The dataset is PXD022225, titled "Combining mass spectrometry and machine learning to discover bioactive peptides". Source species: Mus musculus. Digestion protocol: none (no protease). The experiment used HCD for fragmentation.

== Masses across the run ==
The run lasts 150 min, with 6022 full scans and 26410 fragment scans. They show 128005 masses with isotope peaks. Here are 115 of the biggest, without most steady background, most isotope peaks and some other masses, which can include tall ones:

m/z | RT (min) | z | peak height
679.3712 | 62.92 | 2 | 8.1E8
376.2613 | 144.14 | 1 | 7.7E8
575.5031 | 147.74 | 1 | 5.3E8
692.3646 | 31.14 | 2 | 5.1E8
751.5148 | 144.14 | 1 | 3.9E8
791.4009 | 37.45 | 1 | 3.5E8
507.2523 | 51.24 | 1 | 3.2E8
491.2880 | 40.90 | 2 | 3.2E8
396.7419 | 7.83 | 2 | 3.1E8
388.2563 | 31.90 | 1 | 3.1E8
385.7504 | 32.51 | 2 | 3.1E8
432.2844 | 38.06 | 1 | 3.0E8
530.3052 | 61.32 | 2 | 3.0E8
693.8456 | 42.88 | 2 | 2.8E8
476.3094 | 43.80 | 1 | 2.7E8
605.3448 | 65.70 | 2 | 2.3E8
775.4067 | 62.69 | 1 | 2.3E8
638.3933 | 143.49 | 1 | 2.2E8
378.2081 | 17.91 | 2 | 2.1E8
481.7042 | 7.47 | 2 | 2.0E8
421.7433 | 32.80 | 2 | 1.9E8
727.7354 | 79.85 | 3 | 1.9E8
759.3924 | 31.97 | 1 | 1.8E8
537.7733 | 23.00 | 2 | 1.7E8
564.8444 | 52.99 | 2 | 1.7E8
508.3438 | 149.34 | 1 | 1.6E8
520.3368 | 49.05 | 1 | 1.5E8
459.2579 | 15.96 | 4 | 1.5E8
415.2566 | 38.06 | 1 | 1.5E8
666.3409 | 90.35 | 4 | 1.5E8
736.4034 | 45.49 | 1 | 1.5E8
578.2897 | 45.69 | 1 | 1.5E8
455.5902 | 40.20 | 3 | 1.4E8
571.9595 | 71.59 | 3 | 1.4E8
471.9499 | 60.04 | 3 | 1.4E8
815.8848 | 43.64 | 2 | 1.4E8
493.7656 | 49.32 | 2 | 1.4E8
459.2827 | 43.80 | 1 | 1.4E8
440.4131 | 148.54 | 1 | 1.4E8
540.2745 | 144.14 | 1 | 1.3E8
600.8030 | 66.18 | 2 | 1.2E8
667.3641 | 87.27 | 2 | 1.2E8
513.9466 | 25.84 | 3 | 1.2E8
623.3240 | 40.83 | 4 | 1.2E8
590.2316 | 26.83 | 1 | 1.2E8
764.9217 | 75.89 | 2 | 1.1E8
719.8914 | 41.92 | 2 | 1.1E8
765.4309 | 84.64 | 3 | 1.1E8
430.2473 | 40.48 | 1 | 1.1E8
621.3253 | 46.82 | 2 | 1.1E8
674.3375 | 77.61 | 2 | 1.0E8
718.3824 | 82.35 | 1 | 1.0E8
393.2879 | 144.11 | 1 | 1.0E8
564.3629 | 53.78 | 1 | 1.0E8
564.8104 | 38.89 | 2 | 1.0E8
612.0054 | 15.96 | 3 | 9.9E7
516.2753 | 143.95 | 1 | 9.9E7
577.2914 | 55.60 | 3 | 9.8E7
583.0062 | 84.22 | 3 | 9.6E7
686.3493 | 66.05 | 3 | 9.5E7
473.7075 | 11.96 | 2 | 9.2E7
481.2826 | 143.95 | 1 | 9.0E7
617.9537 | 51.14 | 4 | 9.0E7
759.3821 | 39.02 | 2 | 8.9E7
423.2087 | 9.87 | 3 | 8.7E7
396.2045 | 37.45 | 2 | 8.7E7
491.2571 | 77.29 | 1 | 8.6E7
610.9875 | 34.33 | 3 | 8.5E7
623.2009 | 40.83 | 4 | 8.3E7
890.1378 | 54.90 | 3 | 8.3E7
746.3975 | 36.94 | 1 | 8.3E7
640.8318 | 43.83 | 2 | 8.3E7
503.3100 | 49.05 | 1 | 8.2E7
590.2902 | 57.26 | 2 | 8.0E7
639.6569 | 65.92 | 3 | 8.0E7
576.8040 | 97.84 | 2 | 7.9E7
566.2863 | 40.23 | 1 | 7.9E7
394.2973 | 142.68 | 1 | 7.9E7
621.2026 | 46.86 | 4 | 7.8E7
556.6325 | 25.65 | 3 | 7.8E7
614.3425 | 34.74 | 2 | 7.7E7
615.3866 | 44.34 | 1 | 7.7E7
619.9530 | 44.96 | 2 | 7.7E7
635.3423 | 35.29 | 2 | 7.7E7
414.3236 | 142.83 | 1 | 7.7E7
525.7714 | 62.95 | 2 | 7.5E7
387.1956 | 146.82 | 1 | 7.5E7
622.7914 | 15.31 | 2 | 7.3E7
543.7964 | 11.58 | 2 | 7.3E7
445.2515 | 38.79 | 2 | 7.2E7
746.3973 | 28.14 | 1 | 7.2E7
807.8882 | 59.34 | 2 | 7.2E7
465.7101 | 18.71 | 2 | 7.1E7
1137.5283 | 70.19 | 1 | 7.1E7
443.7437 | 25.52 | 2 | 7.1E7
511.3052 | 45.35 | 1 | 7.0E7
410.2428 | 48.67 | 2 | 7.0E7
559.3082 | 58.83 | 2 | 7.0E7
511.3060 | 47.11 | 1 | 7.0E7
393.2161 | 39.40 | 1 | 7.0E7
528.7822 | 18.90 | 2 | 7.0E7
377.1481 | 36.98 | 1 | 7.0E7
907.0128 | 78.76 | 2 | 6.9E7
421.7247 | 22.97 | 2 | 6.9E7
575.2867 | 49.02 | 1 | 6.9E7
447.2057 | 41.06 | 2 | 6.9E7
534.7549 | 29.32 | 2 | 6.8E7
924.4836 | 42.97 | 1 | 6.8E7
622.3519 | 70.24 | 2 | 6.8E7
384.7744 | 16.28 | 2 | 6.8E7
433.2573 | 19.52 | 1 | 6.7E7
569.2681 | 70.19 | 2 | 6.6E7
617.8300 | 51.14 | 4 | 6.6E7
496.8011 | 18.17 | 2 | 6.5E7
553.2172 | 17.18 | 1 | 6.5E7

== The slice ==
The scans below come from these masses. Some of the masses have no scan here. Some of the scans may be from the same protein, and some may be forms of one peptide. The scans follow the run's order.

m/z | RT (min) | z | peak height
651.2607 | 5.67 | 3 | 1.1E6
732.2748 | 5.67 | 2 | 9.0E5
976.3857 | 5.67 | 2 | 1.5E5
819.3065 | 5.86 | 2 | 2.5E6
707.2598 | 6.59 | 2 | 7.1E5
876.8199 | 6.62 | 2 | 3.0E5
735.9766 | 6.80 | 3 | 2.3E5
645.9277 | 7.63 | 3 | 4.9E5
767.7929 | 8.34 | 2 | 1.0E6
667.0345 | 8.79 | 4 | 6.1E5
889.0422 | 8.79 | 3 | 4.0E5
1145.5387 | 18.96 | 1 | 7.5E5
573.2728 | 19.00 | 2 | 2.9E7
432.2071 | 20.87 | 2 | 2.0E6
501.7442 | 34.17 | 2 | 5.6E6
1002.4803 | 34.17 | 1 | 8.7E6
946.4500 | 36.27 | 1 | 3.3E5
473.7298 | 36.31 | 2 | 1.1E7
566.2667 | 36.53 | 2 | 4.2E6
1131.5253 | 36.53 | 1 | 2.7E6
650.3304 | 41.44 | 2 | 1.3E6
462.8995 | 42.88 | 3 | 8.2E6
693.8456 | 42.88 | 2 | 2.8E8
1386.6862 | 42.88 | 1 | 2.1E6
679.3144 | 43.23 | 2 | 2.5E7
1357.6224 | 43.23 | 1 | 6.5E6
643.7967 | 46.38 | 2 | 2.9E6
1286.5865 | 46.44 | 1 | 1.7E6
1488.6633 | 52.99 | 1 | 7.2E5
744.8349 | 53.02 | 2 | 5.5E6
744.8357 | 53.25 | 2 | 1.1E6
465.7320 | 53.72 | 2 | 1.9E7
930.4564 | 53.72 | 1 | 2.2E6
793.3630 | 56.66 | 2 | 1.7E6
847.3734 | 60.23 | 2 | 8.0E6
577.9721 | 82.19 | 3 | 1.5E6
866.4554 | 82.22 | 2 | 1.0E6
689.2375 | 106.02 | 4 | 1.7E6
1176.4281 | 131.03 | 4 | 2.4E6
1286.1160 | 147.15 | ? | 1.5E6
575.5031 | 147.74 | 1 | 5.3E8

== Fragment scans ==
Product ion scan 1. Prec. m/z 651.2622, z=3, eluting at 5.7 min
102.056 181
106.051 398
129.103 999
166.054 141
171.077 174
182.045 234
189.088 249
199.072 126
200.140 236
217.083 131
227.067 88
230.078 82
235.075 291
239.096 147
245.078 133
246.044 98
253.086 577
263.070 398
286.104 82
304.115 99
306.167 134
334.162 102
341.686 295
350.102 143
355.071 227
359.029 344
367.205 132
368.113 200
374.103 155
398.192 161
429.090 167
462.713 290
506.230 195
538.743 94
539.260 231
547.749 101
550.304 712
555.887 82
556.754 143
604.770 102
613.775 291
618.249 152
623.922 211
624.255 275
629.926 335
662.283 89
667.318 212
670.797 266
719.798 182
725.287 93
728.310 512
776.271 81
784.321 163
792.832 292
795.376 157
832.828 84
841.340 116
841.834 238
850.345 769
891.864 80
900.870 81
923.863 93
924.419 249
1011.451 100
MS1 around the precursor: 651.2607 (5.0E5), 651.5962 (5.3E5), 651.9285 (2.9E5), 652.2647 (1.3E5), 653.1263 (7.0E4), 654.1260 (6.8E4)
Ion assignments:
ion	m/z
b15++	850.345
y2+	253.086
b13++	728.310
int DM(ox)	263.070
y1+	106.051
prec-CH4SO+++	629.926
b14++	792.832
y2-H2O+	235.075
b11++	613.775
b8++	462.713
b12++	670.797
y2-CH4SO+	189.088
b8+	924.419
b15-NH3++	841.834
b2+	200.140
b5+	539.260
b6+	667.318
y3+	368.113
b9++	506.230
b13-NH3++	719.798
E immonium	102.056
b14-NH3++	784.321
b7++	398.192
b7+	795.376
y3-H2O+	350.102
b10++	556.754
int DE	245.078
int ES	217.083
int ES-H2O	199.072
b15-H2O++	841.340
b6++	334.162
b11-H2O++	604.770
b10-H2O++	547.749
b9+	1011.451
y3-CH4SO+	304.115
b16++	923.863
b12-NH3++	662.283
int DE-H2O	227.067
int ND	230.078
y7-CH4SO+	776.271
Sequence: AKDSHQQESTNNDEDM(ox)S [99%]

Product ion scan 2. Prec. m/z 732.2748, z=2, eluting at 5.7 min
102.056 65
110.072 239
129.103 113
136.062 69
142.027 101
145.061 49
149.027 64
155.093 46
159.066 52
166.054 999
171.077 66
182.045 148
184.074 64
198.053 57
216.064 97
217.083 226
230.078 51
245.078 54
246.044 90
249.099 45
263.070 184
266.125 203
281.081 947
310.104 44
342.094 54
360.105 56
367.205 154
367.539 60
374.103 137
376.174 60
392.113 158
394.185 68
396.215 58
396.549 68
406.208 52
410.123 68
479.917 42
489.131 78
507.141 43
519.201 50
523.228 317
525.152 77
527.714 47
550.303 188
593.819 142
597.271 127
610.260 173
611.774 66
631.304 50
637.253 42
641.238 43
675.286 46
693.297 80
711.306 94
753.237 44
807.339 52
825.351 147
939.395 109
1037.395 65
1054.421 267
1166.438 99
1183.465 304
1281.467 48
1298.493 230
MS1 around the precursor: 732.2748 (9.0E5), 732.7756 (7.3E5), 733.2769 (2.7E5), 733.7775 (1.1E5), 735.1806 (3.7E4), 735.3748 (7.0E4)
Ion assignments:
ion	m/z
y1+	166.054
y2+	281.081
b4+	523.228
b10+	1183.465
b9+	1054.421
H immonium	110.072
b11+	1298.493
y2-CH4SO+	217.083
b2+	266.125
y2-H2O+	263.070
b5+	610.260
y3-H2O+	392.113
b7+	825.351
b8+	939.395
b10-NH3+	1166.438
b6+	711.306
b6-H2O+	693.297
y4+	525.152
b3+	394.185
y3+	410.123
b9-NH3+	1037.395
E immonium	102.056
b3-H2O+	376.174
int DED	360.105
int DED-H2O	342.094
int DE	245.078
b7-H2O+	807.339
int ND	230.078
b9-NH3++	519.201
b11-NH3+	1281.467
b9++	527.714
b2-NH3+	249.099
y6+	753.237
y4-H2O+	507.141
b11-NH3++	641.238
Sequence: HQQESTNNDEDM(ox) [99%]

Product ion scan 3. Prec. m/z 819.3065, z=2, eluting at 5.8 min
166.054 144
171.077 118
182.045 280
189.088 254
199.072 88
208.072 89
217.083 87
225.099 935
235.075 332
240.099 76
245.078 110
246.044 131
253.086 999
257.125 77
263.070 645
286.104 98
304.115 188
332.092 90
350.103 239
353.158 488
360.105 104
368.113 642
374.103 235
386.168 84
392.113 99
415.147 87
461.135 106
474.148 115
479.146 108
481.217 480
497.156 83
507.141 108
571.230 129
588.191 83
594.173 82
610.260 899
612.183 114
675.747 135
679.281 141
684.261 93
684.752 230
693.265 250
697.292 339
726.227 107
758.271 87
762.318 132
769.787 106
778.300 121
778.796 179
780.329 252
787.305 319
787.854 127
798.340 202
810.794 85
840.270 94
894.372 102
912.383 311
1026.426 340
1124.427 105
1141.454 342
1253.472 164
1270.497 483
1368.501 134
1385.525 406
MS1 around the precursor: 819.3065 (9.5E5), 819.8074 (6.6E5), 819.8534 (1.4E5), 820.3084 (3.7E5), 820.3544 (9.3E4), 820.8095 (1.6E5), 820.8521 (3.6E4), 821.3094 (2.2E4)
Compared with scan 1, this peptide measures about 314.17 Da lighter. Recurring here: scan 1's y2+ and y3+. Moved by the same mass: scan 1's b5+ to 225.099 (b2+ here), b6+ to 353.158 (b3+ here), b7+ to 481.217 (b4+ here), b8+ to 610.260 (b5+ here), b9+ to 697.292 (b6+ here).
Ion assignments:
ion	m/z
y2+	253.086
b2+	225.099
b5+	610.260
int DM(ox)	263.070
y3+	368.113
b3+	353.158
b11+	1270.497
b4+	481.217
b12+	1385.525
b10+	1141.454
b9+	1026.426
b6+	697.292
y2-H2O+	235.075
prec-CH4SO++	787.305
b8+	912.383
y2-CH4SO+	189.088
b7-H2O+	780.329
b12++	693.265
y3-H2O+	350.103
int EDM(ox)-H2O	374.103
b12-NH3++	684.752
b7+	798.340
y3-CH4SO+	304.115
b11-NH3+	1253.472
b6-H2O+	679.281
b12-NH3+	1368.501
b10++	571.230
int NDED	474.148
y5+	612.183
int DE	245.078
y4-H2O+	479.146
int DEDM(ox)	507.141
y6+	726.227
b10-NH3+	1124.427
int DED	360.105
b8-H2O+	894.372
int EDM(ox)	392.113
y7+	840.270
b12-H2O++	684.261
int ES-H2O	199.072
int ES	217.083
b13-NH3++	758.271
prec-NH3++	810.794
int QQE	386.168
y4+	497.156
y5-H2O+	594.173
int QQ	257.125
Sequence: SHQQESTNNDEDM(ox)S [99%]

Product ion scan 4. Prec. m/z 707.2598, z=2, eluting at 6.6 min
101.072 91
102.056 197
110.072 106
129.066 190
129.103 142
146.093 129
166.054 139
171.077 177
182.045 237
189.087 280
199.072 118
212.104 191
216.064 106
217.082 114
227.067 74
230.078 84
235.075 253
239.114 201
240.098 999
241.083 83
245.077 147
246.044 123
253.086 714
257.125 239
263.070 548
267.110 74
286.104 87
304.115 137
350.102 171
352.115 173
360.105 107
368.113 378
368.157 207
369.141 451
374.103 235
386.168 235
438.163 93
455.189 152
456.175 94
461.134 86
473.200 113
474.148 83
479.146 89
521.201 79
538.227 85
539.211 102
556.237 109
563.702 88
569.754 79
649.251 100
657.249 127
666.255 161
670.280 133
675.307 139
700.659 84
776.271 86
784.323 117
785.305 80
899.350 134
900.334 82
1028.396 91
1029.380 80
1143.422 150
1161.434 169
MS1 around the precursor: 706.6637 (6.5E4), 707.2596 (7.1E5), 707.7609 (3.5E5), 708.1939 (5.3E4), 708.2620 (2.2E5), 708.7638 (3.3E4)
Relative to scan 3, the neutral mass is about 224.09 Da lighter. The peaks in common include scan 3's y2+ and y3+. Moved by the same mass: that scan's b4+ to 257.125 (b2+ here), b5+ to 386.168 (b3+ here), b6+ to 473.200 (b4+ here), b12+ to 1161.434 (b10+ here).
Ion assignments:
ion	m/z
b2-NH3+	240.098
y2+	253.086
int DM(ox)	263.070
b3-NH3+	369.141
y3+	368.113
y2-CH4SO+	189.087
y2-H2O+	235.075
b2+	257.125
b3+	386.168
b3-H2O+	368.157
b2-H2O+	239.114
E immonium	102.056
y3-H2O+	350.102
b10+	1161.434
b4-H2O+	455.189
b10-H2O+	1143.422
int DE	245.077
y3-CH4SO+	304.115
b8-H2O+	899.350
b6-H2O+	670.280
int ES-H2O	199.072
b7-H2O+	784.323
int ES	217.082
b4+	473.200
b5-H2O+	556.237
int DED	360.105
b4-NH3+	456.175
b9-H2O+	1028.396
a1+	101.072
y4-H2O+	479.146
y7-CH4SO+	776.271
int ND	230.078
int NDED	474.148
b8-NH3+	900.334
b9-NH3+	1029.380
b7-NH3+	785.305
int DE-H2O	227.067
Sequence: QQESTNNDEDM(ox)S [90%]

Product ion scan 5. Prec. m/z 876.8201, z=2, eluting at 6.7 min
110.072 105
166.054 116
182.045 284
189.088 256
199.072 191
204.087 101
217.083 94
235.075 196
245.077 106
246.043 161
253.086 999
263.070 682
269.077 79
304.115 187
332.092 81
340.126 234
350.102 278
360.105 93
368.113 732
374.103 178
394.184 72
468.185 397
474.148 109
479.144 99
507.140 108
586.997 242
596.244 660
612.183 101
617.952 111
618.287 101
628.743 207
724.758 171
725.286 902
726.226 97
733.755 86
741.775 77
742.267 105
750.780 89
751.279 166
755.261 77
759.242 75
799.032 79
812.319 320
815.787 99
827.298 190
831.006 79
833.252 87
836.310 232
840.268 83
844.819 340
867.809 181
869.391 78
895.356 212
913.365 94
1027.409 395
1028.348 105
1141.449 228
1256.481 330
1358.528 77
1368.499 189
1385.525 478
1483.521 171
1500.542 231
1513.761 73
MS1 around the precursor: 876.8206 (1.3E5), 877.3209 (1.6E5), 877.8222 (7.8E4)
Relative to scan 3, the neutral mass is about 115.03 Da heavier. The peaks in common include that scan's y2+, y3+, y5+, y6+ and y7+. Moved by the same mass: scan 3's b2+ to 340.126 (b3+ here), b3+ to 468.185 (b4+ here), b4+ to 596.244 (b5+ here), b5+ to 725.286 (b6+ here), b6+ to 812.319 (b7+ here).
Ion assignments:
ion	m/z
y2+	253.086
b6+	725.286
y3+	368.113
int DM(ox)	263.070
b5+	596.244
b12+	1385.525
b4+	468.185
b9+	1027.409
prec-CH4SO++	844.819
b11+	1256.481
b7+	812.319
y3-H2O+	350.102
y2-CH4SO+	189.088
b3+	340.126
b13+	1500.542
b10+	1141.449
b8-H2O+	895.356
b11++	628.743
y2-H2O+	235.075
int ES-H2O	199.072
b12-NH3+	1368.499
y3-CH4SO+	304.115
prec-H2O++	867.809
b13-NH3+	1483.521
int NDED	474.148
int DEDM(ox)	507.140
int DE	245.077
b13-NH3++	742.267
y9+	1028.348
H immonium	110.072
y5+	612.183
b14-NH3++	815.787
y4-H2O+	479.144
y6+	726.226
b8+	913.365
int ES	217.083
int DED	360.105
b13++	750.780
y7+	840.268
b13-H2O++	741.775
int HQQ	394.184
Sequence: DSHQQESTNNDEDM(ox)S [99%]

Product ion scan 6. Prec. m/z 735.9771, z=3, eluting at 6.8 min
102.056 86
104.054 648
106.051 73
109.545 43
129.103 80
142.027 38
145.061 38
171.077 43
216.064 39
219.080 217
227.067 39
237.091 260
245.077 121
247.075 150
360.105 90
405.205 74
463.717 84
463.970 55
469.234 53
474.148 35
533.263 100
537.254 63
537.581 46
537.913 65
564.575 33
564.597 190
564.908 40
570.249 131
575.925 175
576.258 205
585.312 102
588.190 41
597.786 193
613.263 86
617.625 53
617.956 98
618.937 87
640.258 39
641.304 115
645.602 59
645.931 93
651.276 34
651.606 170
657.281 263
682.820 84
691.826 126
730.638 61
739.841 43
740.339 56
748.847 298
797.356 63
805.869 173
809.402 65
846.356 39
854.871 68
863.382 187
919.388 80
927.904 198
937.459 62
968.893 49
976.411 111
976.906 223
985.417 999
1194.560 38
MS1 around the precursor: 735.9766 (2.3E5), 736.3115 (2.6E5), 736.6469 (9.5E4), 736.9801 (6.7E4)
Ion assignments:
ion	m/z
b17++	985.417
M immonium	104.054
b13++	748.847
y2+	237.091
b17-NH3++	976.906
y2-H2O+	219.080
b16++	927.904
b10++	597.786
b15++	863.382
b14++	805.869
int DM	247.075
b12++	691.826
int DE	245.077
b11++	641.304
b17-H2O++	976.411
b5+	585.312
b9++	533.263
y17+++	645.931
int DED	360.105
E immonium	102.056
b12-H2O++	682.820
b16-NH3++	919.388
b7++	405.205
y1+	106.051
b15-NH3++	854.871
b7+	809.402
b14-NH3++	797.356
b8+	937.459
b13-NH3++	740.339
b8++	469.234
b13-H2O++	739.841
int DE-H2O	227.067
b10+	1194.560
int NDED	474.148
Sequence: NRAKDSHQQESTNNDEDMS [99%]

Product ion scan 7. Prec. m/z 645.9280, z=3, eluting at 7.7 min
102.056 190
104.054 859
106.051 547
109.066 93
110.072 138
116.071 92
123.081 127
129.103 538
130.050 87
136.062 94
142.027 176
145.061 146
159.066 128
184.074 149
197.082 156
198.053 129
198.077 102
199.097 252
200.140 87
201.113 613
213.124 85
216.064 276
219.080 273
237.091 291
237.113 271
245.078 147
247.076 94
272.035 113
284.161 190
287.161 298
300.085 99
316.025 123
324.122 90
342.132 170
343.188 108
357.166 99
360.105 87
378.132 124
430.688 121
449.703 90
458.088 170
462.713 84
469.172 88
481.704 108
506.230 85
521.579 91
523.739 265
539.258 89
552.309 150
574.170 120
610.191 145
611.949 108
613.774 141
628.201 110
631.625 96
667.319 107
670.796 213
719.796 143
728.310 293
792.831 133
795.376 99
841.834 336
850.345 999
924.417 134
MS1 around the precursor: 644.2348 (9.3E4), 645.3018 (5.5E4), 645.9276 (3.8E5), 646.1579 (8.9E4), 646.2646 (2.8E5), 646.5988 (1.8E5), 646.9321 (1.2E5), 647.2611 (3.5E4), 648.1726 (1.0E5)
Relative to scan 1, the neutral mass is about 16.00 Da lighter. The peaks in common include scan 1's b8++, b9++, b11++, b12++, b13++, b14++, b15++ and y1+. Moved by the same mass: scan 1's y2+ to 237.091.
Ion assignments:
ion	m/z
b15++	850.345
M immonium	104.054
y1+	106.051
b15-NH3++	841.834
b13++	728.310
y2+	237.091
y2-H2O+	219.080
b12++	670.796
E immonium	102.056
int DE	245.078
b13-NH3++	719.796
b11++	613.774
H immonium	110.072
b8+	924.417
b14++	792.831
b6+	667.319
b7+	795.376
int DM	247.076
b5+	539.258
b2+	200.140
int DED	360.105
b9++	506.230
b8++	462.713
Sequence: AKDSHQQESTNNDEDMS [99%]

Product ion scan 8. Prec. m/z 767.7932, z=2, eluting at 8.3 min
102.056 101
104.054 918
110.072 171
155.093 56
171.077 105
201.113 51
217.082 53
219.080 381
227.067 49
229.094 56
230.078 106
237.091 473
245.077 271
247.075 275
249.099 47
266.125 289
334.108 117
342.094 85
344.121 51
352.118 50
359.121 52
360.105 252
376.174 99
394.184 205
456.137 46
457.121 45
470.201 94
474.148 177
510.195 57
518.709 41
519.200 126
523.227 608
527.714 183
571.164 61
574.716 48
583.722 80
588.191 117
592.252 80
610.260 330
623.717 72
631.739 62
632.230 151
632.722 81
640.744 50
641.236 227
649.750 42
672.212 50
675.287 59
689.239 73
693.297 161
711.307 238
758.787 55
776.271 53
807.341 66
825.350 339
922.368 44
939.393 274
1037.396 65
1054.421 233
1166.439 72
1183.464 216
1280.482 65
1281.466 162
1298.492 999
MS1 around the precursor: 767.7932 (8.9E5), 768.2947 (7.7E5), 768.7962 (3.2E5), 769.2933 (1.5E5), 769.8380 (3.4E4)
Relative to scan 7, the neutral mass is about 401.19 Da lighter. Recurring here: scan 7's y2+. Moved by the same mass, divided by the ion's charge: scan 7's b6+ to 266.125 (b2+ here), b7+ to 394.184 (b3+ here), b8+ to 523.227 (b4+ here), b12++ to 470.201 (b8++ here), b13++ to 527.714 (b9++ here).
Ion assignments:
ion	m/z
b11+	1298.492
M immonium	104.054
b4+	523.227
y2+	237.091
y2-H2O+	219.080
b7+	825.350
b5+	610.260
b2+	266.125
int DM	247.075
b8+	939.393
int DE	245.077
int DED	360.105
b6+	711.307
b9+	1054.421
b11-NH3++	641.236
b10+	1183.464
b3+	394.184
b9++	527.714
int NDED	474.148
H immonium	110.072
b11-NH3+	1281.466
b6-H2O+	693.297
b9-NH3++	519.200
y3-H2O+	334.108
int ND	230.078
E immonium	102.056
b3-H2O+	376.174
b8++	470.201
int DED-H2O	342.094
b5-H2O+	592.252
b10-NH3++	583.722
b10-NH3+	1166.439
b7-H2O+	807.341
b9-NH3+	1037.396
b11-H2O+	1280.482
int NN	229.094
prec-H2O++	758.787
int ES	217.082
int NDE	359.121
int NND	344.121
y3+	352.118
b11-H2O++	640.744
int DE-H2O	227.067
b2-NH3+	249.099
b8-NH3+	922.368
b11++	649.750
b9-H2O++	518.709
Sequence: HQQESTNNDEDMS [99%]

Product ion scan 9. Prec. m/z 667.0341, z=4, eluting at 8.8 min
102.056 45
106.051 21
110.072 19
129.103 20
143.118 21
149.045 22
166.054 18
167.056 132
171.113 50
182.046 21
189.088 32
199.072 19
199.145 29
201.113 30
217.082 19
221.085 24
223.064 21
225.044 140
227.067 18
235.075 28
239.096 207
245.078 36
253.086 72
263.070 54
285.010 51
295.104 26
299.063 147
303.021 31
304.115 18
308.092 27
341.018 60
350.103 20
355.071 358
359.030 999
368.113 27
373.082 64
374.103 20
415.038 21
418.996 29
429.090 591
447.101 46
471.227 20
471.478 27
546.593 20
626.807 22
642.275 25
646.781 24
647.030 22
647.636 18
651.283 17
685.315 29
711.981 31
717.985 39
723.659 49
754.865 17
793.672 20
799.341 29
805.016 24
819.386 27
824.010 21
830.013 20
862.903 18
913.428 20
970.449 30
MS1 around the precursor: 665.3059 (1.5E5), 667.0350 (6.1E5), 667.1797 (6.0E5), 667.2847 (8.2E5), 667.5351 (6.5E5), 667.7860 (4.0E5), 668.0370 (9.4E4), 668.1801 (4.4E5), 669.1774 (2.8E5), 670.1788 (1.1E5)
Relative to scan 1, this peptide measures about 713.34 Da heavier. The peaks in common include that scan's y1+, y2+ and y3+. Moved by the same mass, divided by the ion's charge: that scan's b7++ to 754.865 (b14++ here), b8++ to 819.386 (b15++ here), b9++ to 862.903 (b16++ here), b10++ to 913.428 (b17++ here), b11++ to 970.449 (b18++ here).
Ion assignments:
ion	m/z
y2+	253.086
b2+	171.113
b20+++	723.659
E immonium	102.056
y2-CH4SO+	189.088
b18++	970.449
b19+++	685.315
y2-H2O+	235.075
b15++	819.386
y3+	368.113
b22+++	805.016
b12++	626.807
a2+	143.118
y1+	106.051
y3-H2O+	350.103
b15+++	546.593
b17++	913.428
H immonium	110.072
b16++	862.903
y3-CH4SO+	304.115
b14++	754.865
Sequence: LGTGDNRAKDSHQQESTNNDEDM(ox)S [90%]

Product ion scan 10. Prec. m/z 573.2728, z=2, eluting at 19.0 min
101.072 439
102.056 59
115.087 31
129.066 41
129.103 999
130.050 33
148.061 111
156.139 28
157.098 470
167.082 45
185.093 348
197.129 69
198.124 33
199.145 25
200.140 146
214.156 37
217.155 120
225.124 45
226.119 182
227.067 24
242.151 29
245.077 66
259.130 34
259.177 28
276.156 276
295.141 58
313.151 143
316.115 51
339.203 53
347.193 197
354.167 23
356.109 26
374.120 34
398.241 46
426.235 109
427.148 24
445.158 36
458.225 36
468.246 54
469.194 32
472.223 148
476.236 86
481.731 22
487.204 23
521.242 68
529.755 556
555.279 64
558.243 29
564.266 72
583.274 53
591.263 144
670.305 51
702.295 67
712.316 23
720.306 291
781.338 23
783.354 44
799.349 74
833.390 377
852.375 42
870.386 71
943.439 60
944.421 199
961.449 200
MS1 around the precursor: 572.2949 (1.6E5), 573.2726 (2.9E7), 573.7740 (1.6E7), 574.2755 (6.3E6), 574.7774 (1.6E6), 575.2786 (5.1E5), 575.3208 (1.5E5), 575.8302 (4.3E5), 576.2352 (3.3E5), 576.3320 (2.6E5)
Ion assignments:
ion	m/z
y9++	529.755
a2+	157.098
Q immonium	101.072
y7+	833.390
b2+	185.093
y6+	720.306
y2+	276.156
y8+	961.449
y8-NH3+	944.421
y3+	347.193
int PQ	226.119
y8-H2O++	472.223
int AK	200.140
y5+	591.263
b3+	313.151
y1+	148.061
b4+	426.235
y4+	476.236
b7+	799.349
prec-H2O++	564.266
b8+	870.386
y9-NH3++	521.242
y6-H2O+	702.295
int ED	245.077
b5+	555.279
y8-H2O+	943.439
E immonium	102.056
b3-H2O+	295.141
int PQLE	468.246
int PQLED	583.274
int PQL	339.203
b6+	670.305
int DEA	316.115
a4+	398.241
b2-H2O+	167.082
b8-H2O+	852.375
int QL-CO	214.156
int EDEA	445.158
y4-H2O+	458.225
int EDE	374.120
y2-NH3+	259.130
y1-H2O+	130.050
int PQ-CO	198.124
int QL	242.151
int EDE-H2O	356.109
int ED-H2O	227.067
b7-H2O+	781.338
int LEDE	487.204
int PQLEDE	712.316
Sequence: SPQLEDEAKE [99%]

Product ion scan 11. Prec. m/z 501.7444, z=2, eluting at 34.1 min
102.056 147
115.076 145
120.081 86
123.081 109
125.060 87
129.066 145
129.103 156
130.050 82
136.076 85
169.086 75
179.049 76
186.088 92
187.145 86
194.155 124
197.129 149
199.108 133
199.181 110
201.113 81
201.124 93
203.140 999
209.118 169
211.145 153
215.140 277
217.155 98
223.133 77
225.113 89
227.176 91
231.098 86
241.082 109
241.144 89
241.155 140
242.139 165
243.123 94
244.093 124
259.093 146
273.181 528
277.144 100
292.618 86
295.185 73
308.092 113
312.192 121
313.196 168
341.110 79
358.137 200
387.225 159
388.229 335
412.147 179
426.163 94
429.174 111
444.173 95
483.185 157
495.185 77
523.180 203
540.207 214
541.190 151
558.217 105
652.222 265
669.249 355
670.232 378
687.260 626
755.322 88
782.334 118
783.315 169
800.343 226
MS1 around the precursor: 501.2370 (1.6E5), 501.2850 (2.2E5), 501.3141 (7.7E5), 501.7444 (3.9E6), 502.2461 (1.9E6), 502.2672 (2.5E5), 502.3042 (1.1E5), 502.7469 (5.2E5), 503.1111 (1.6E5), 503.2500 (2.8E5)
Ion assignments:
ion	m/z
y2+	203.140
b7+	687.260
b7-NH3+	670.232
b7-H2O+	669.249
b8+	800.343
b6-H2O+	540.207
int NGGE	358.137
b8-NH3+	783.315
b5-H2O+	483.185
b6-NH3+	541.190
a1+	102.056
b2+	259.093
int GGE	244.093
b8-H2O+	782.334
b2-H2O+	241.082
b6+	558.217
b4+	444.173
b4-H2O+	426.163
a2+	231.098
Sequence: EEANGGEILA [99%]

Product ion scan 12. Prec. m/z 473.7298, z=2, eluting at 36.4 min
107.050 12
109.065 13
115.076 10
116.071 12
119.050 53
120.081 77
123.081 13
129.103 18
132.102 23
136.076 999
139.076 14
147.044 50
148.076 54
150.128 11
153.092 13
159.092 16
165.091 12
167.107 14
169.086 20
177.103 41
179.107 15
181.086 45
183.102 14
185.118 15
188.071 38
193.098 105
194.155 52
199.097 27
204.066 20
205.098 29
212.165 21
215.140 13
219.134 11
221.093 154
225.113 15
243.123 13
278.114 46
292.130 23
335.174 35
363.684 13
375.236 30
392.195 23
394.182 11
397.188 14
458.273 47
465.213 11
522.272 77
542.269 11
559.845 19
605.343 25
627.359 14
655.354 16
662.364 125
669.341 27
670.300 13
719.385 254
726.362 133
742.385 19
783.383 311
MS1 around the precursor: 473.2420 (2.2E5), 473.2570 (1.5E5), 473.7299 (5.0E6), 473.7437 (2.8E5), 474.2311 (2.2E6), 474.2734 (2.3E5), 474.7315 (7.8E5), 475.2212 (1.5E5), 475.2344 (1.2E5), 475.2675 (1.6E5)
Ion assignments:
ion	m/z
Y immonium	136.076
y7+	783.383
y7-CH4SO+	719.385
b2+	221.093
y6+	726.362
y6-CH4SO+	662.364
a2+	193.098
F immonium	120.081
y4+	522.272
y4-CH4SO+	458.273
b3+	278.114
int GF-CO	177.103
y5++	335.174
y3+	375.236
int GF	205.098
y5+	669.341
y5-CH4SO+	605.343
y1+	132.102
y7++	392.195
y6++	363.684
prec-NH3++	465.213
y2+	219.134
Sequence: YGGFM(ox)RSL [99%]

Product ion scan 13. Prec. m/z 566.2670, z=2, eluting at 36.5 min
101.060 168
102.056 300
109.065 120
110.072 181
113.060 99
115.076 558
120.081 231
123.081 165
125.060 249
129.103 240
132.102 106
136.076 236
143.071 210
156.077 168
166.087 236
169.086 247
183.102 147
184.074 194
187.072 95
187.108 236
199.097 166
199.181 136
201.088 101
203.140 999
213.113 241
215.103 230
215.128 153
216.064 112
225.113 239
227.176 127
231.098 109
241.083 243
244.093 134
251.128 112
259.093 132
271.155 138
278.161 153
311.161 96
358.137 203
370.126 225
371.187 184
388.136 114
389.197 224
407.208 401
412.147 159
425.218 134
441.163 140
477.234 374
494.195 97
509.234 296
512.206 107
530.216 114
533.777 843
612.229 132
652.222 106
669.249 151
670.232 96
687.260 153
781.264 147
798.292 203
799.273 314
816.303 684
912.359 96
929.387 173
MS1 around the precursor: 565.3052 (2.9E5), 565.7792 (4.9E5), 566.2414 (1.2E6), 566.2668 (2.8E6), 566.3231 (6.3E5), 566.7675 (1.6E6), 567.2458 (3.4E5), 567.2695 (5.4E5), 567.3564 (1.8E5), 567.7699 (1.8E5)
Compared with scan 11, this peptide measures about 129.05 Da heavier. Shared peaks include that scan's b2+ and y2+. Shifted by that mass: that scan's b6+ to 687.260 (b7+ here), b7+ to 816.303 (b8+ here), b8+ to 929.387 (b9+ here).
Ion assignments:
ion	m/z
y2+	203.140
b8+	816.303
b8-NH3+	799.273
a1+	102.056
b2-H2O+	241.083
b3-H2O+	370.126
int NGGE	358.137
b8-H2O+	798.292
b9+	929.387
b7+	687.260
b7-H2O+	669.249
b4-H2O+	441.163
int GGE	244.093
b2+	259.093
b6-H2O+	612.229
b3+	388.136
a2+	231.098
b7-NH3+	670.232
b9-NH3+	912.359
Sequence: EEEANGGEILA [99%]

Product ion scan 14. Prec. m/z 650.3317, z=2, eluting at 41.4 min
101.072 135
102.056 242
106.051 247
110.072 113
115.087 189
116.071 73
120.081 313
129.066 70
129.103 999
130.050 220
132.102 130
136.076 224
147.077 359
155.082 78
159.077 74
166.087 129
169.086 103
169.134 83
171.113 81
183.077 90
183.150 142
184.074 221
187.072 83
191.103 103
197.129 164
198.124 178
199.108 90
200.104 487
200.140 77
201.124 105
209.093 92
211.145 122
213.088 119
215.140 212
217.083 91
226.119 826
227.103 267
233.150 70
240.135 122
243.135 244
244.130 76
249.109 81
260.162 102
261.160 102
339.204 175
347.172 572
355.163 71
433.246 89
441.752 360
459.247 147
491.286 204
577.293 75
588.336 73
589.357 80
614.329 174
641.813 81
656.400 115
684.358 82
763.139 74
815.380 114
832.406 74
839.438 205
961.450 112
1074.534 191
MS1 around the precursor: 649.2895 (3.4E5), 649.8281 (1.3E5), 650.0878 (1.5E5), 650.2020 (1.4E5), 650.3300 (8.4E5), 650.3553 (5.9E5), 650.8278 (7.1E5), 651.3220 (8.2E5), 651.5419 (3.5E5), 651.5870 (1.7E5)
Ion assignments:
ion	m/z
b2+	226.119
y1+	147.077
y2-NH3+	243.135
E immonium	102.056
y1-NH3+	130.050
y9+	1074.534
a2+	198.124
b3+	339.204
Q immonium	101.072
y7-NH3+	815.380
y8+	961.450
y2+	260.162
b2-NH3+	209.093
prec-NH3++	641.813
b10++	577.293
y7+	832.406
y5+	588.336
y1-H2O+	129.066
Sequence: PQLEDEAKELQ [99%]

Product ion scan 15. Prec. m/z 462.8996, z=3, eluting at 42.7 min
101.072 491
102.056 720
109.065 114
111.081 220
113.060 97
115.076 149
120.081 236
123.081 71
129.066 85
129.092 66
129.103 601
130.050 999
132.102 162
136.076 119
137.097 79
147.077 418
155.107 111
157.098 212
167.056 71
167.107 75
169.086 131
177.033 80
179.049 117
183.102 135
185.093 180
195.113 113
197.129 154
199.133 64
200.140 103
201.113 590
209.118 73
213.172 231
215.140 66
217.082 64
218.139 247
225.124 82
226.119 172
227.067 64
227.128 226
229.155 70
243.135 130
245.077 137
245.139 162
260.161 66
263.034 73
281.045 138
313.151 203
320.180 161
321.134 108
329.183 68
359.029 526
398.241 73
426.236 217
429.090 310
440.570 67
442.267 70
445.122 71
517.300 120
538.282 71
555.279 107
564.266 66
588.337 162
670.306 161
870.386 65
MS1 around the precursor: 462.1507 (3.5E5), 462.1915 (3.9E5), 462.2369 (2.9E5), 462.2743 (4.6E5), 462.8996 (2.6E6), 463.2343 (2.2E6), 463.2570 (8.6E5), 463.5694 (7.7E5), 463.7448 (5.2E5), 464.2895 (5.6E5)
Compared with scan 14, this peptide measures about 87.03 Da heavier. Recurring here: scan 14's y1+, y2+ and y5+. Shifted by that mass: that scan's b2+ to 313.151 (b3+ here), b3+ to 426.236 (b4+ here).
Ion assignments:
ion	m/z
y1-NH3+	130.050
E immonium	102.056
Q immonium	101.072
y1+	147.077
b4+	426.236
a2+	157.098
b3+	313.151
b2+	185.093
y5+	588.337
b6+	670.306
y2-NH3+	243.135
y4+	517.300
b5+	555.279
y1-H2O+	129.066
a4+	398.241
int AKEL	442.267
int EAK	329.183
y2+	260.161
b10++	564.266
b8+	870.386
Sequence: SPQLEDEAKELQ [99%]

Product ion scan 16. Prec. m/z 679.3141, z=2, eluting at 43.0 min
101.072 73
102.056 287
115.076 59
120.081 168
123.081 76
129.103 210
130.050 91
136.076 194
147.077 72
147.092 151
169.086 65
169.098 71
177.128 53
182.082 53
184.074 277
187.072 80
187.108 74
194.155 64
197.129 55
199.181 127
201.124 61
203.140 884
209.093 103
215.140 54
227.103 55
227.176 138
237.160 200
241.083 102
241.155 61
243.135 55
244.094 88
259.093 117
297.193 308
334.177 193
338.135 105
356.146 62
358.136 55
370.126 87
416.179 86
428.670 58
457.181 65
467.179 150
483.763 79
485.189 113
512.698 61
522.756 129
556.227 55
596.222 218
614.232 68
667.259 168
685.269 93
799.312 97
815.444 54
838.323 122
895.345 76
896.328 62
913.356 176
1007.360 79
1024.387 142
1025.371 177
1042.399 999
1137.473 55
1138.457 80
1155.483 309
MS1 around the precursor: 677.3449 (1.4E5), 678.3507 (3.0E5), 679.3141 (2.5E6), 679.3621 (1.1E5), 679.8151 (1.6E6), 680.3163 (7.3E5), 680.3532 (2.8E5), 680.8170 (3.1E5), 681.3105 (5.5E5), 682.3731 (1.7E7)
Compared with scan 13, this peptide measures about 226.09 Da heavier. Recurring here: scan 13's y2+. Shifted by that mass: that scan's b2+ to 485.189 (b4+ here), b3+ to 614.232 (b5+ here), b7+ to 913.356 (b9+ here), b8+ to 1042.399 (b10+ here), b9+ to 1155.483 (b11+ here).
Ion assignments:
ion	m/z
b10+	1042.399
y2+	203.140
b11+	1155.483
a1+	102.056
b5-H2O+	596.222
b10-NH3+	1025.371
b9+	913.356
b6-H2O+	667.259
b4-H2O+	467.179
b10-H2O+	1024.387
int IL	227.176
int IL-CO	199.181
b8-H2O+	838.323
int EE	259.093
b4+	485.189
b3-H2O+	338.135
b2-H2O+	209.093
int EE-H2O	241.083
b7+	799.312
b6+	685.269
int GGE	244.094
b11-NH3+	1138.457
int GE	187.072
b9-H2O+	895.345
b5+	614.232
b9-NH3+	896.328
b3+	356.146
b2+	227.103
int PEEEA	556.227
int NGGE	358.136
int EI	243.135
b11-H2O+	1137.473
int EI-CO	215.140
Sequence: EPEEEANGGEILA [99%]

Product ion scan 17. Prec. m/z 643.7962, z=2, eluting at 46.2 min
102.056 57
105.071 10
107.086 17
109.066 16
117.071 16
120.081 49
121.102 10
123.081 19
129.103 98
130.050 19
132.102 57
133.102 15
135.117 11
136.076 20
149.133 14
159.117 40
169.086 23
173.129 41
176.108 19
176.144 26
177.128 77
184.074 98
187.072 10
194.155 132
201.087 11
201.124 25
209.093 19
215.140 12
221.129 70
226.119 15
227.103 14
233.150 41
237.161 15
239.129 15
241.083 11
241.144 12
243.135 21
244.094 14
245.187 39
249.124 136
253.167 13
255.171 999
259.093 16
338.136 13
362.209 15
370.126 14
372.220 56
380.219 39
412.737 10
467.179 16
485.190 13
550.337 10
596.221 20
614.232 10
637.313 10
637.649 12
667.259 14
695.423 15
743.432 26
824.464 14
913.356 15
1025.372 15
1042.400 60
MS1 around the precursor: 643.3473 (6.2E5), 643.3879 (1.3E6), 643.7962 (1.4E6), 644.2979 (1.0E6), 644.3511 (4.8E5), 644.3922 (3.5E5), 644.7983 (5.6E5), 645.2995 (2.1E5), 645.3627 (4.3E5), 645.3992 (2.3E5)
Against scan 16, the neutral mass is about 71.04 Da lighter. Recurring here: scan 16's b2+, b4+, b5+, b9+ and b10+. Moved by the same mass: that scan's y2+ to 132.102 (y1+ here).
Ion assignments:
ion	m/z
b10+	1042.400
y1+	132.102
a1+	102.056
y2+	245.187
b5-H2O+	596.221
b2-H2O+	209.093
b4-H2O+	467.179
b10-NH3+	1025.372
b9+	913.356
b2+	227.103
b6-H2O+	667.259
b3-H2O+	338.136
b4+	485.190
b5+	614.232
Sequence: EPEEEANGGEIL [90%]

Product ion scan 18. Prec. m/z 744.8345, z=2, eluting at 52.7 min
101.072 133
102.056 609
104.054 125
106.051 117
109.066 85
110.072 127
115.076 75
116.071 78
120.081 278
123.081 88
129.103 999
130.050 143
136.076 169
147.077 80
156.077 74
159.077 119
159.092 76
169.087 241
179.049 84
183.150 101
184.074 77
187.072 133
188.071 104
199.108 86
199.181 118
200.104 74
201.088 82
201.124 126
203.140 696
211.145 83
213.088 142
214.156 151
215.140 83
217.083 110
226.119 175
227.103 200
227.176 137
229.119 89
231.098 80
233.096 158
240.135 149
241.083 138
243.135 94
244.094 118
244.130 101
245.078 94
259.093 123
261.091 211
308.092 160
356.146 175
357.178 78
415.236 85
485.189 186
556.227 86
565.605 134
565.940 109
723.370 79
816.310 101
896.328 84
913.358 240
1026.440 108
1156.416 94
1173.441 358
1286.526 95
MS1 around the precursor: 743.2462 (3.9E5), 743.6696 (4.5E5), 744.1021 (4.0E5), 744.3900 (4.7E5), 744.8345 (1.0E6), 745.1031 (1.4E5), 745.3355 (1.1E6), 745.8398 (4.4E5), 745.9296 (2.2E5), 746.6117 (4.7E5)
Against scan 16, this peptide measures about 131.04 Da heavier. The peaks in common include that scan's y2+. Moved by the same mass: that scan's b6+ to 816.310 (b7+ here), b10+ to 1173.441 (b11+ here), b11+ to 1286.526 (b12+ here).
Ion assignments:
ion	m/z
y2+	203.140
E immonium	102.056
b11+	1173.441
b2+	261.091
a2+	233.096
M immonium	104.054
b7+	816.310
b12+	1286.526
b11-NH3+	1156.416
Sequence: MEPEEEANGGEILA [90%]

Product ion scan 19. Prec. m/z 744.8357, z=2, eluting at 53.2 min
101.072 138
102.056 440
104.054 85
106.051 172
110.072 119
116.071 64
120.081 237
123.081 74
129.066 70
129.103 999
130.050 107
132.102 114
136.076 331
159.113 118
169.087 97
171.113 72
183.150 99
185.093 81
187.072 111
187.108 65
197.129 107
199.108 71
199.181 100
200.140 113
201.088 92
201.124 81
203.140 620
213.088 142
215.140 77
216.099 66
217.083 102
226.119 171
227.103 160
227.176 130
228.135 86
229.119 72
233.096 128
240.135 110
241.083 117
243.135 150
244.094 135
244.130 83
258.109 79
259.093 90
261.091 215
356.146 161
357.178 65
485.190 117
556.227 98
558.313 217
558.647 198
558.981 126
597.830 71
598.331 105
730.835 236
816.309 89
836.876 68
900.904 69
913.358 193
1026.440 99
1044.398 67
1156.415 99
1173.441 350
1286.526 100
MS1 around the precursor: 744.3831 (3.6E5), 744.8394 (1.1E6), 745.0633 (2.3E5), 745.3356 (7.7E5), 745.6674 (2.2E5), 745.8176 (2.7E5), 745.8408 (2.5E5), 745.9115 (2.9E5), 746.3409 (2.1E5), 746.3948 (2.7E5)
Same precursor as scan 18. Recurring here: scan 18's b2+, b7+, b11+, b12+ and y2+.
Ion assignments:
ion	m/z
y2+	203.140
E immonium	102.056
b11+	1173.441
b2+	261.091
a2+	233.096
b12+	1286.526
b11-NH3+	1156.415
b7+	816.309
M immonium	104.054
b10+	1044.398
Sequence: MEPEEEANGGEILA [90%]

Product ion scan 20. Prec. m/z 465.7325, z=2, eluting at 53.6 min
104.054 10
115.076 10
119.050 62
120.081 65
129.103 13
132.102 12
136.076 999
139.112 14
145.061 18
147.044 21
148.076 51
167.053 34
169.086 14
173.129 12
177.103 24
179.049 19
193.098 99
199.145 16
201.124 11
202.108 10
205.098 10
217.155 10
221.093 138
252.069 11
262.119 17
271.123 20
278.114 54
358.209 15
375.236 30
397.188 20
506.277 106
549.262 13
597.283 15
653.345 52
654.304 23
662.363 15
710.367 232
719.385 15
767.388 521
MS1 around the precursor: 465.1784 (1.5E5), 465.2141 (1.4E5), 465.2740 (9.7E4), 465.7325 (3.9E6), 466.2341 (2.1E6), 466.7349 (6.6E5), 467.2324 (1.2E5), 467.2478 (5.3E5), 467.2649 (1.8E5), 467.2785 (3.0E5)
Against scan 12, this peptide measures about 15.99 Da lighter. Recurring here: that scan's b2+, b3+, y1+ and y3+. Moved by the same mass: scan 12's y4+ to 506.277, y5+ to 653.345, y6+ to 710.367, y7+ to 767.388.
Ion assignments:
ion	m/z
Y immonium	136.076
y7+	767.388
y6+	710.367
b2+	221.093
y4+	506.277
a2+	193.098
F immonium	120.081
b3+	278.114
y5+	653.345
y3+	375.236
int GF-CO	177.103
int GGF	262.119
y3-NH3+	358.209
y1+	132.102
y2-H2O+	201.124
int GF	205.098
M immonium	104.054
Sequence: YGGFMRSL [99%]

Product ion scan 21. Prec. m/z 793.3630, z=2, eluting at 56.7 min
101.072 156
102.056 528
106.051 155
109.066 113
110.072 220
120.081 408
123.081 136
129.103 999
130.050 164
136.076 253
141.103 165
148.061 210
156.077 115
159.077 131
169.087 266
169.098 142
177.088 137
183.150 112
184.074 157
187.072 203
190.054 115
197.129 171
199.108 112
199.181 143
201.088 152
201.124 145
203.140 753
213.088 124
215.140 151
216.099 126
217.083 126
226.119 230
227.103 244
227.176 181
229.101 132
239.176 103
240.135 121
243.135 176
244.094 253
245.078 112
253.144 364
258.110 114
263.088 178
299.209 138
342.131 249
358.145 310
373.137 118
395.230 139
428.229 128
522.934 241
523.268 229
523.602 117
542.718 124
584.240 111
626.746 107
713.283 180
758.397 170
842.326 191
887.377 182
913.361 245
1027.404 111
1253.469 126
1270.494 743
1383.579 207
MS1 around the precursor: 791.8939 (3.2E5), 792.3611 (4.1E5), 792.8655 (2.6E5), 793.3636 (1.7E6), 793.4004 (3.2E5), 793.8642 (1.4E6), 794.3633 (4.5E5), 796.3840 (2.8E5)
Against scan 19, the neutral mass is about 97.05 Da heavier. The peaks in common include scan 19's y2+. Shifted by that mass: that scan's b2+ to 358.145 (b3+ here), b7+ to 913.361 (b8+ here), b11+ to 1270.494 (b12+ here), b12+ to 1383.579 (b13+ here).
Ion assignments:
ion	m/z
y2+	203.140
b12+	1270.494
E immonium	102.056
b3+	358.145
int GGE	244.094
b8+	913.361
b13+	1383.579
b7+	842.326
b6+	713.283
b2+	229.101
b12-NH3+	1253.469
b5+	584.240
b9+	1027.404
Sequence: PMEPEEEANGGEILA [99%]

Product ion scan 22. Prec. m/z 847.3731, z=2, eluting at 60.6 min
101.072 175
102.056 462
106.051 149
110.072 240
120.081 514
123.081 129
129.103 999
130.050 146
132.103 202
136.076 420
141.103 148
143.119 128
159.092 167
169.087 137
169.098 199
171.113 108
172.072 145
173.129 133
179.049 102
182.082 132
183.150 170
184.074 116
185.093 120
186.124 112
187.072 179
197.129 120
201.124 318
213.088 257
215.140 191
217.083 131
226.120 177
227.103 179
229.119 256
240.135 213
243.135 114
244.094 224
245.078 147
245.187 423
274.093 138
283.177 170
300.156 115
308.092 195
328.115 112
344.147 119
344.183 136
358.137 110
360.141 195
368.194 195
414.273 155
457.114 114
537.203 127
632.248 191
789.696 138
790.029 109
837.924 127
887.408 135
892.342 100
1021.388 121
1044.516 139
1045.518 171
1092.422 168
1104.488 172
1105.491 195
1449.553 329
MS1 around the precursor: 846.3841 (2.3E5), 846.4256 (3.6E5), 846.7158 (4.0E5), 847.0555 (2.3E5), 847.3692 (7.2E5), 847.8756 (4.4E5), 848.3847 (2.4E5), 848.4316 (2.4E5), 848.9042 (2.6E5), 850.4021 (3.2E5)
Compared with scan 17, the neutral mass is about 407.15 Da heavier. Recurring here: scan 17's y1+ and y2+. Shifted by that mass: that scan's b4+ to 892.342 (b7+ here), b5+ to 1021.388 (b8+ here), b10+ to 1449.553 (b13+ here).
Ion assignments:
ion	m/z
E immonium	102.056
y2+	245.187
Y immonium	136.076
b13+	1449.553
y1+	132.103
b9+	1092.422
b4+	537.203
b8+	1021.388
b7+	892.342
Sequence: YPM(ox)EPEEEANGGEIL [90%]

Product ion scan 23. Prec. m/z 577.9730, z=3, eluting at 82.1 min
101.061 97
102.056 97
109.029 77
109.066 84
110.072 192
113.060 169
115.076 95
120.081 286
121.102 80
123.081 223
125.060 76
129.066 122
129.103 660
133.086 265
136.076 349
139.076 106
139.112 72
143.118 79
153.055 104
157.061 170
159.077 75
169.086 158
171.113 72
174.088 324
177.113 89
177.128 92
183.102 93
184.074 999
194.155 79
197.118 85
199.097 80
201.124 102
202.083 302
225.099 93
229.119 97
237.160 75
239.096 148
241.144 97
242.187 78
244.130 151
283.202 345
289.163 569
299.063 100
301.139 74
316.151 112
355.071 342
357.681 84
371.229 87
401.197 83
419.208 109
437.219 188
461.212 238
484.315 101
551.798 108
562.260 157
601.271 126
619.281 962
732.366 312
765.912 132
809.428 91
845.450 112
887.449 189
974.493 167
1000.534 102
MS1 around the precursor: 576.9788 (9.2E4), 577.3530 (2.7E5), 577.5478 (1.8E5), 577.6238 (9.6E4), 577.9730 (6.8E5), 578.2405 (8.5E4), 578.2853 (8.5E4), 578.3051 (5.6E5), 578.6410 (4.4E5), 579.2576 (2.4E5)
Ion assignments:
ion	m/z
b2-H2O+	184.074
y6+	619.281
y2+	289.163
a2+	174.088
y7+	732.366
b2+	202.083
y4+	461.212
b8+	887.449
y9+	974.493
y5+	562.260
y14++	765.912
y6-H2O+	601.271
int SDL	316.151
y8+	845.450
y10++	551.798
int DL-CO	201.124
b9+	1000.534
int LLKE	484.315
E immonium	102.056
int DL	229.119
y15++	809.428
int LKE	371.229
y7-H2O++	357.681
int LG-CO	143.118
int LK	242.187
int GT	159.077
y6-H2O++	301.139
int LG	171.113
Sequence: NSSDLLKELLGTGDNR [99%]

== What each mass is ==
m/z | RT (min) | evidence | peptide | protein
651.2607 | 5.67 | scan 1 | AKDSHQQESTNNDEDM(ox)S | Penk
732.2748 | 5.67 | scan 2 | HQQESTNNDEDM(ox) | Penk
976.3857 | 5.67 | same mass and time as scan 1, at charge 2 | AKDSHQQESTNNDEDM(ox)S | Penk
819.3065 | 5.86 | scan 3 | SHQQESTNNDEDM(ox)S | Penk
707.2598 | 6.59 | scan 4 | QQESTNNDEDM(ox)S | Penk
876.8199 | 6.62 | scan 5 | DSHQQESTNNDEDM(ox)S | Penk
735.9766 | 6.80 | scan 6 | NRAKDSHQQESTNNDEDMS | Penk
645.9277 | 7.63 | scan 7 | AKDSHQQESTNNDEDMS | Penk
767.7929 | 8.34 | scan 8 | HQQESTNNDEDMS | Penk
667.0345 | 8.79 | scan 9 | LGTGDNRAKDSHQQESTNNDEDM(ox)S | Penk
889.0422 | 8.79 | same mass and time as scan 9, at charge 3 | LGTGDNRAKDSHQQESTNNDEDM(ox)S | Penk
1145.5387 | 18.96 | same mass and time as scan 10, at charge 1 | SPQLEDEAKE | Penk
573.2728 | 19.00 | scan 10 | SPQLEDEAKE | Penk
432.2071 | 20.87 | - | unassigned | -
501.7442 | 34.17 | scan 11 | EEANGGEILA | Penk
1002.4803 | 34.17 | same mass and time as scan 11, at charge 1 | EEANGGEILA | Penk
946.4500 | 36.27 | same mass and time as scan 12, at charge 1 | YGGFM(ox)RSL | Penk
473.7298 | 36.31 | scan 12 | YGGFM(ox)RSL | Penk
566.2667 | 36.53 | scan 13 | EEEANGGEILA | Penk
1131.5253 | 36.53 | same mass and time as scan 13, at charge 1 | EEEANGGEILA | Penk
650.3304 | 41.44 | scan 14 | PQLEDEAKELQ | Penk
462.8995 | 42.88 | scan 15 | SPQLEDEAKELQ | Penk
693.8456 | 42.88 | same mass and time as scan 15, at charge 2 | SPQLEDEAKELQ | Penk
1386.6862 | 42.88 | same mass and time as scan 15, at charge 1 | SPQLEDEAKELQ | Penk
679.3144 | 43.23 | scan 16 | EPEEEANGGEILA | Penk
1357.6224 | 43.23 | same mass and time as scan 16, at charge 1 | EPEEEANGGEILA | Penk
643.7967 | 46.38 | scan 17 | EPEEEANGGEIL | Penk
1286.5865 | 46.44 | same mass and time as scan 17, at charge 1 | EPEEEANGGEIL | Penk
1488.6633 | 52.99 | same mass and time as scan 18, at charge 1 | MEPEEEANGGEILA | Penk
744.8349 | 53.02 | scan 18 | MEPEEEANGGEILA | Penk
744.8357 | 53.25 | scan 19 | MEPEEEANGGEILA | Penk
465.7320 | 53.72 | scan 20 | YGGFMRSL | Penk
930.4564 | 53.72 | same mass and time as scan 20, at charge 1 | YGGFMRSL | Penk
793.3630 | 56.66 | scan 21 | PMEPEEEANGGEILA | Penk
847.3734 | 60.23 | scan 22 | YPM(ox)EPEEEANGGEIL | Penk
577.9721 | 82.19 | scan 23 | NSSDLLKELLGTGDNR | Penk
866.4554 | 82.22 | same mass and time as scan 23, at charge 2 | NSSDLLKELLGTGDNR | Penk
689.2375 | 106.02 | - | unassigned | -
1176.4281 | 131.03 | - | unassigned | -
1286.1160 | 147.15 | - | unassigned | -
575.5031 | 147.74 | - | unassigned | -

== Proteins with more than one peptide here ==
- Scans 1, 2, 3, 4, 5, 6, 7, 8, 9, 10, 11, 12, 13, 14, 15, 16, 17, 18, 19, 20, 21, 22 and 23: 20 peptides of Proenkephalin-A (Penk, P22005). These scans cover residues 118-133, 152-184, 187-194 and 197-208 of its 268 residues.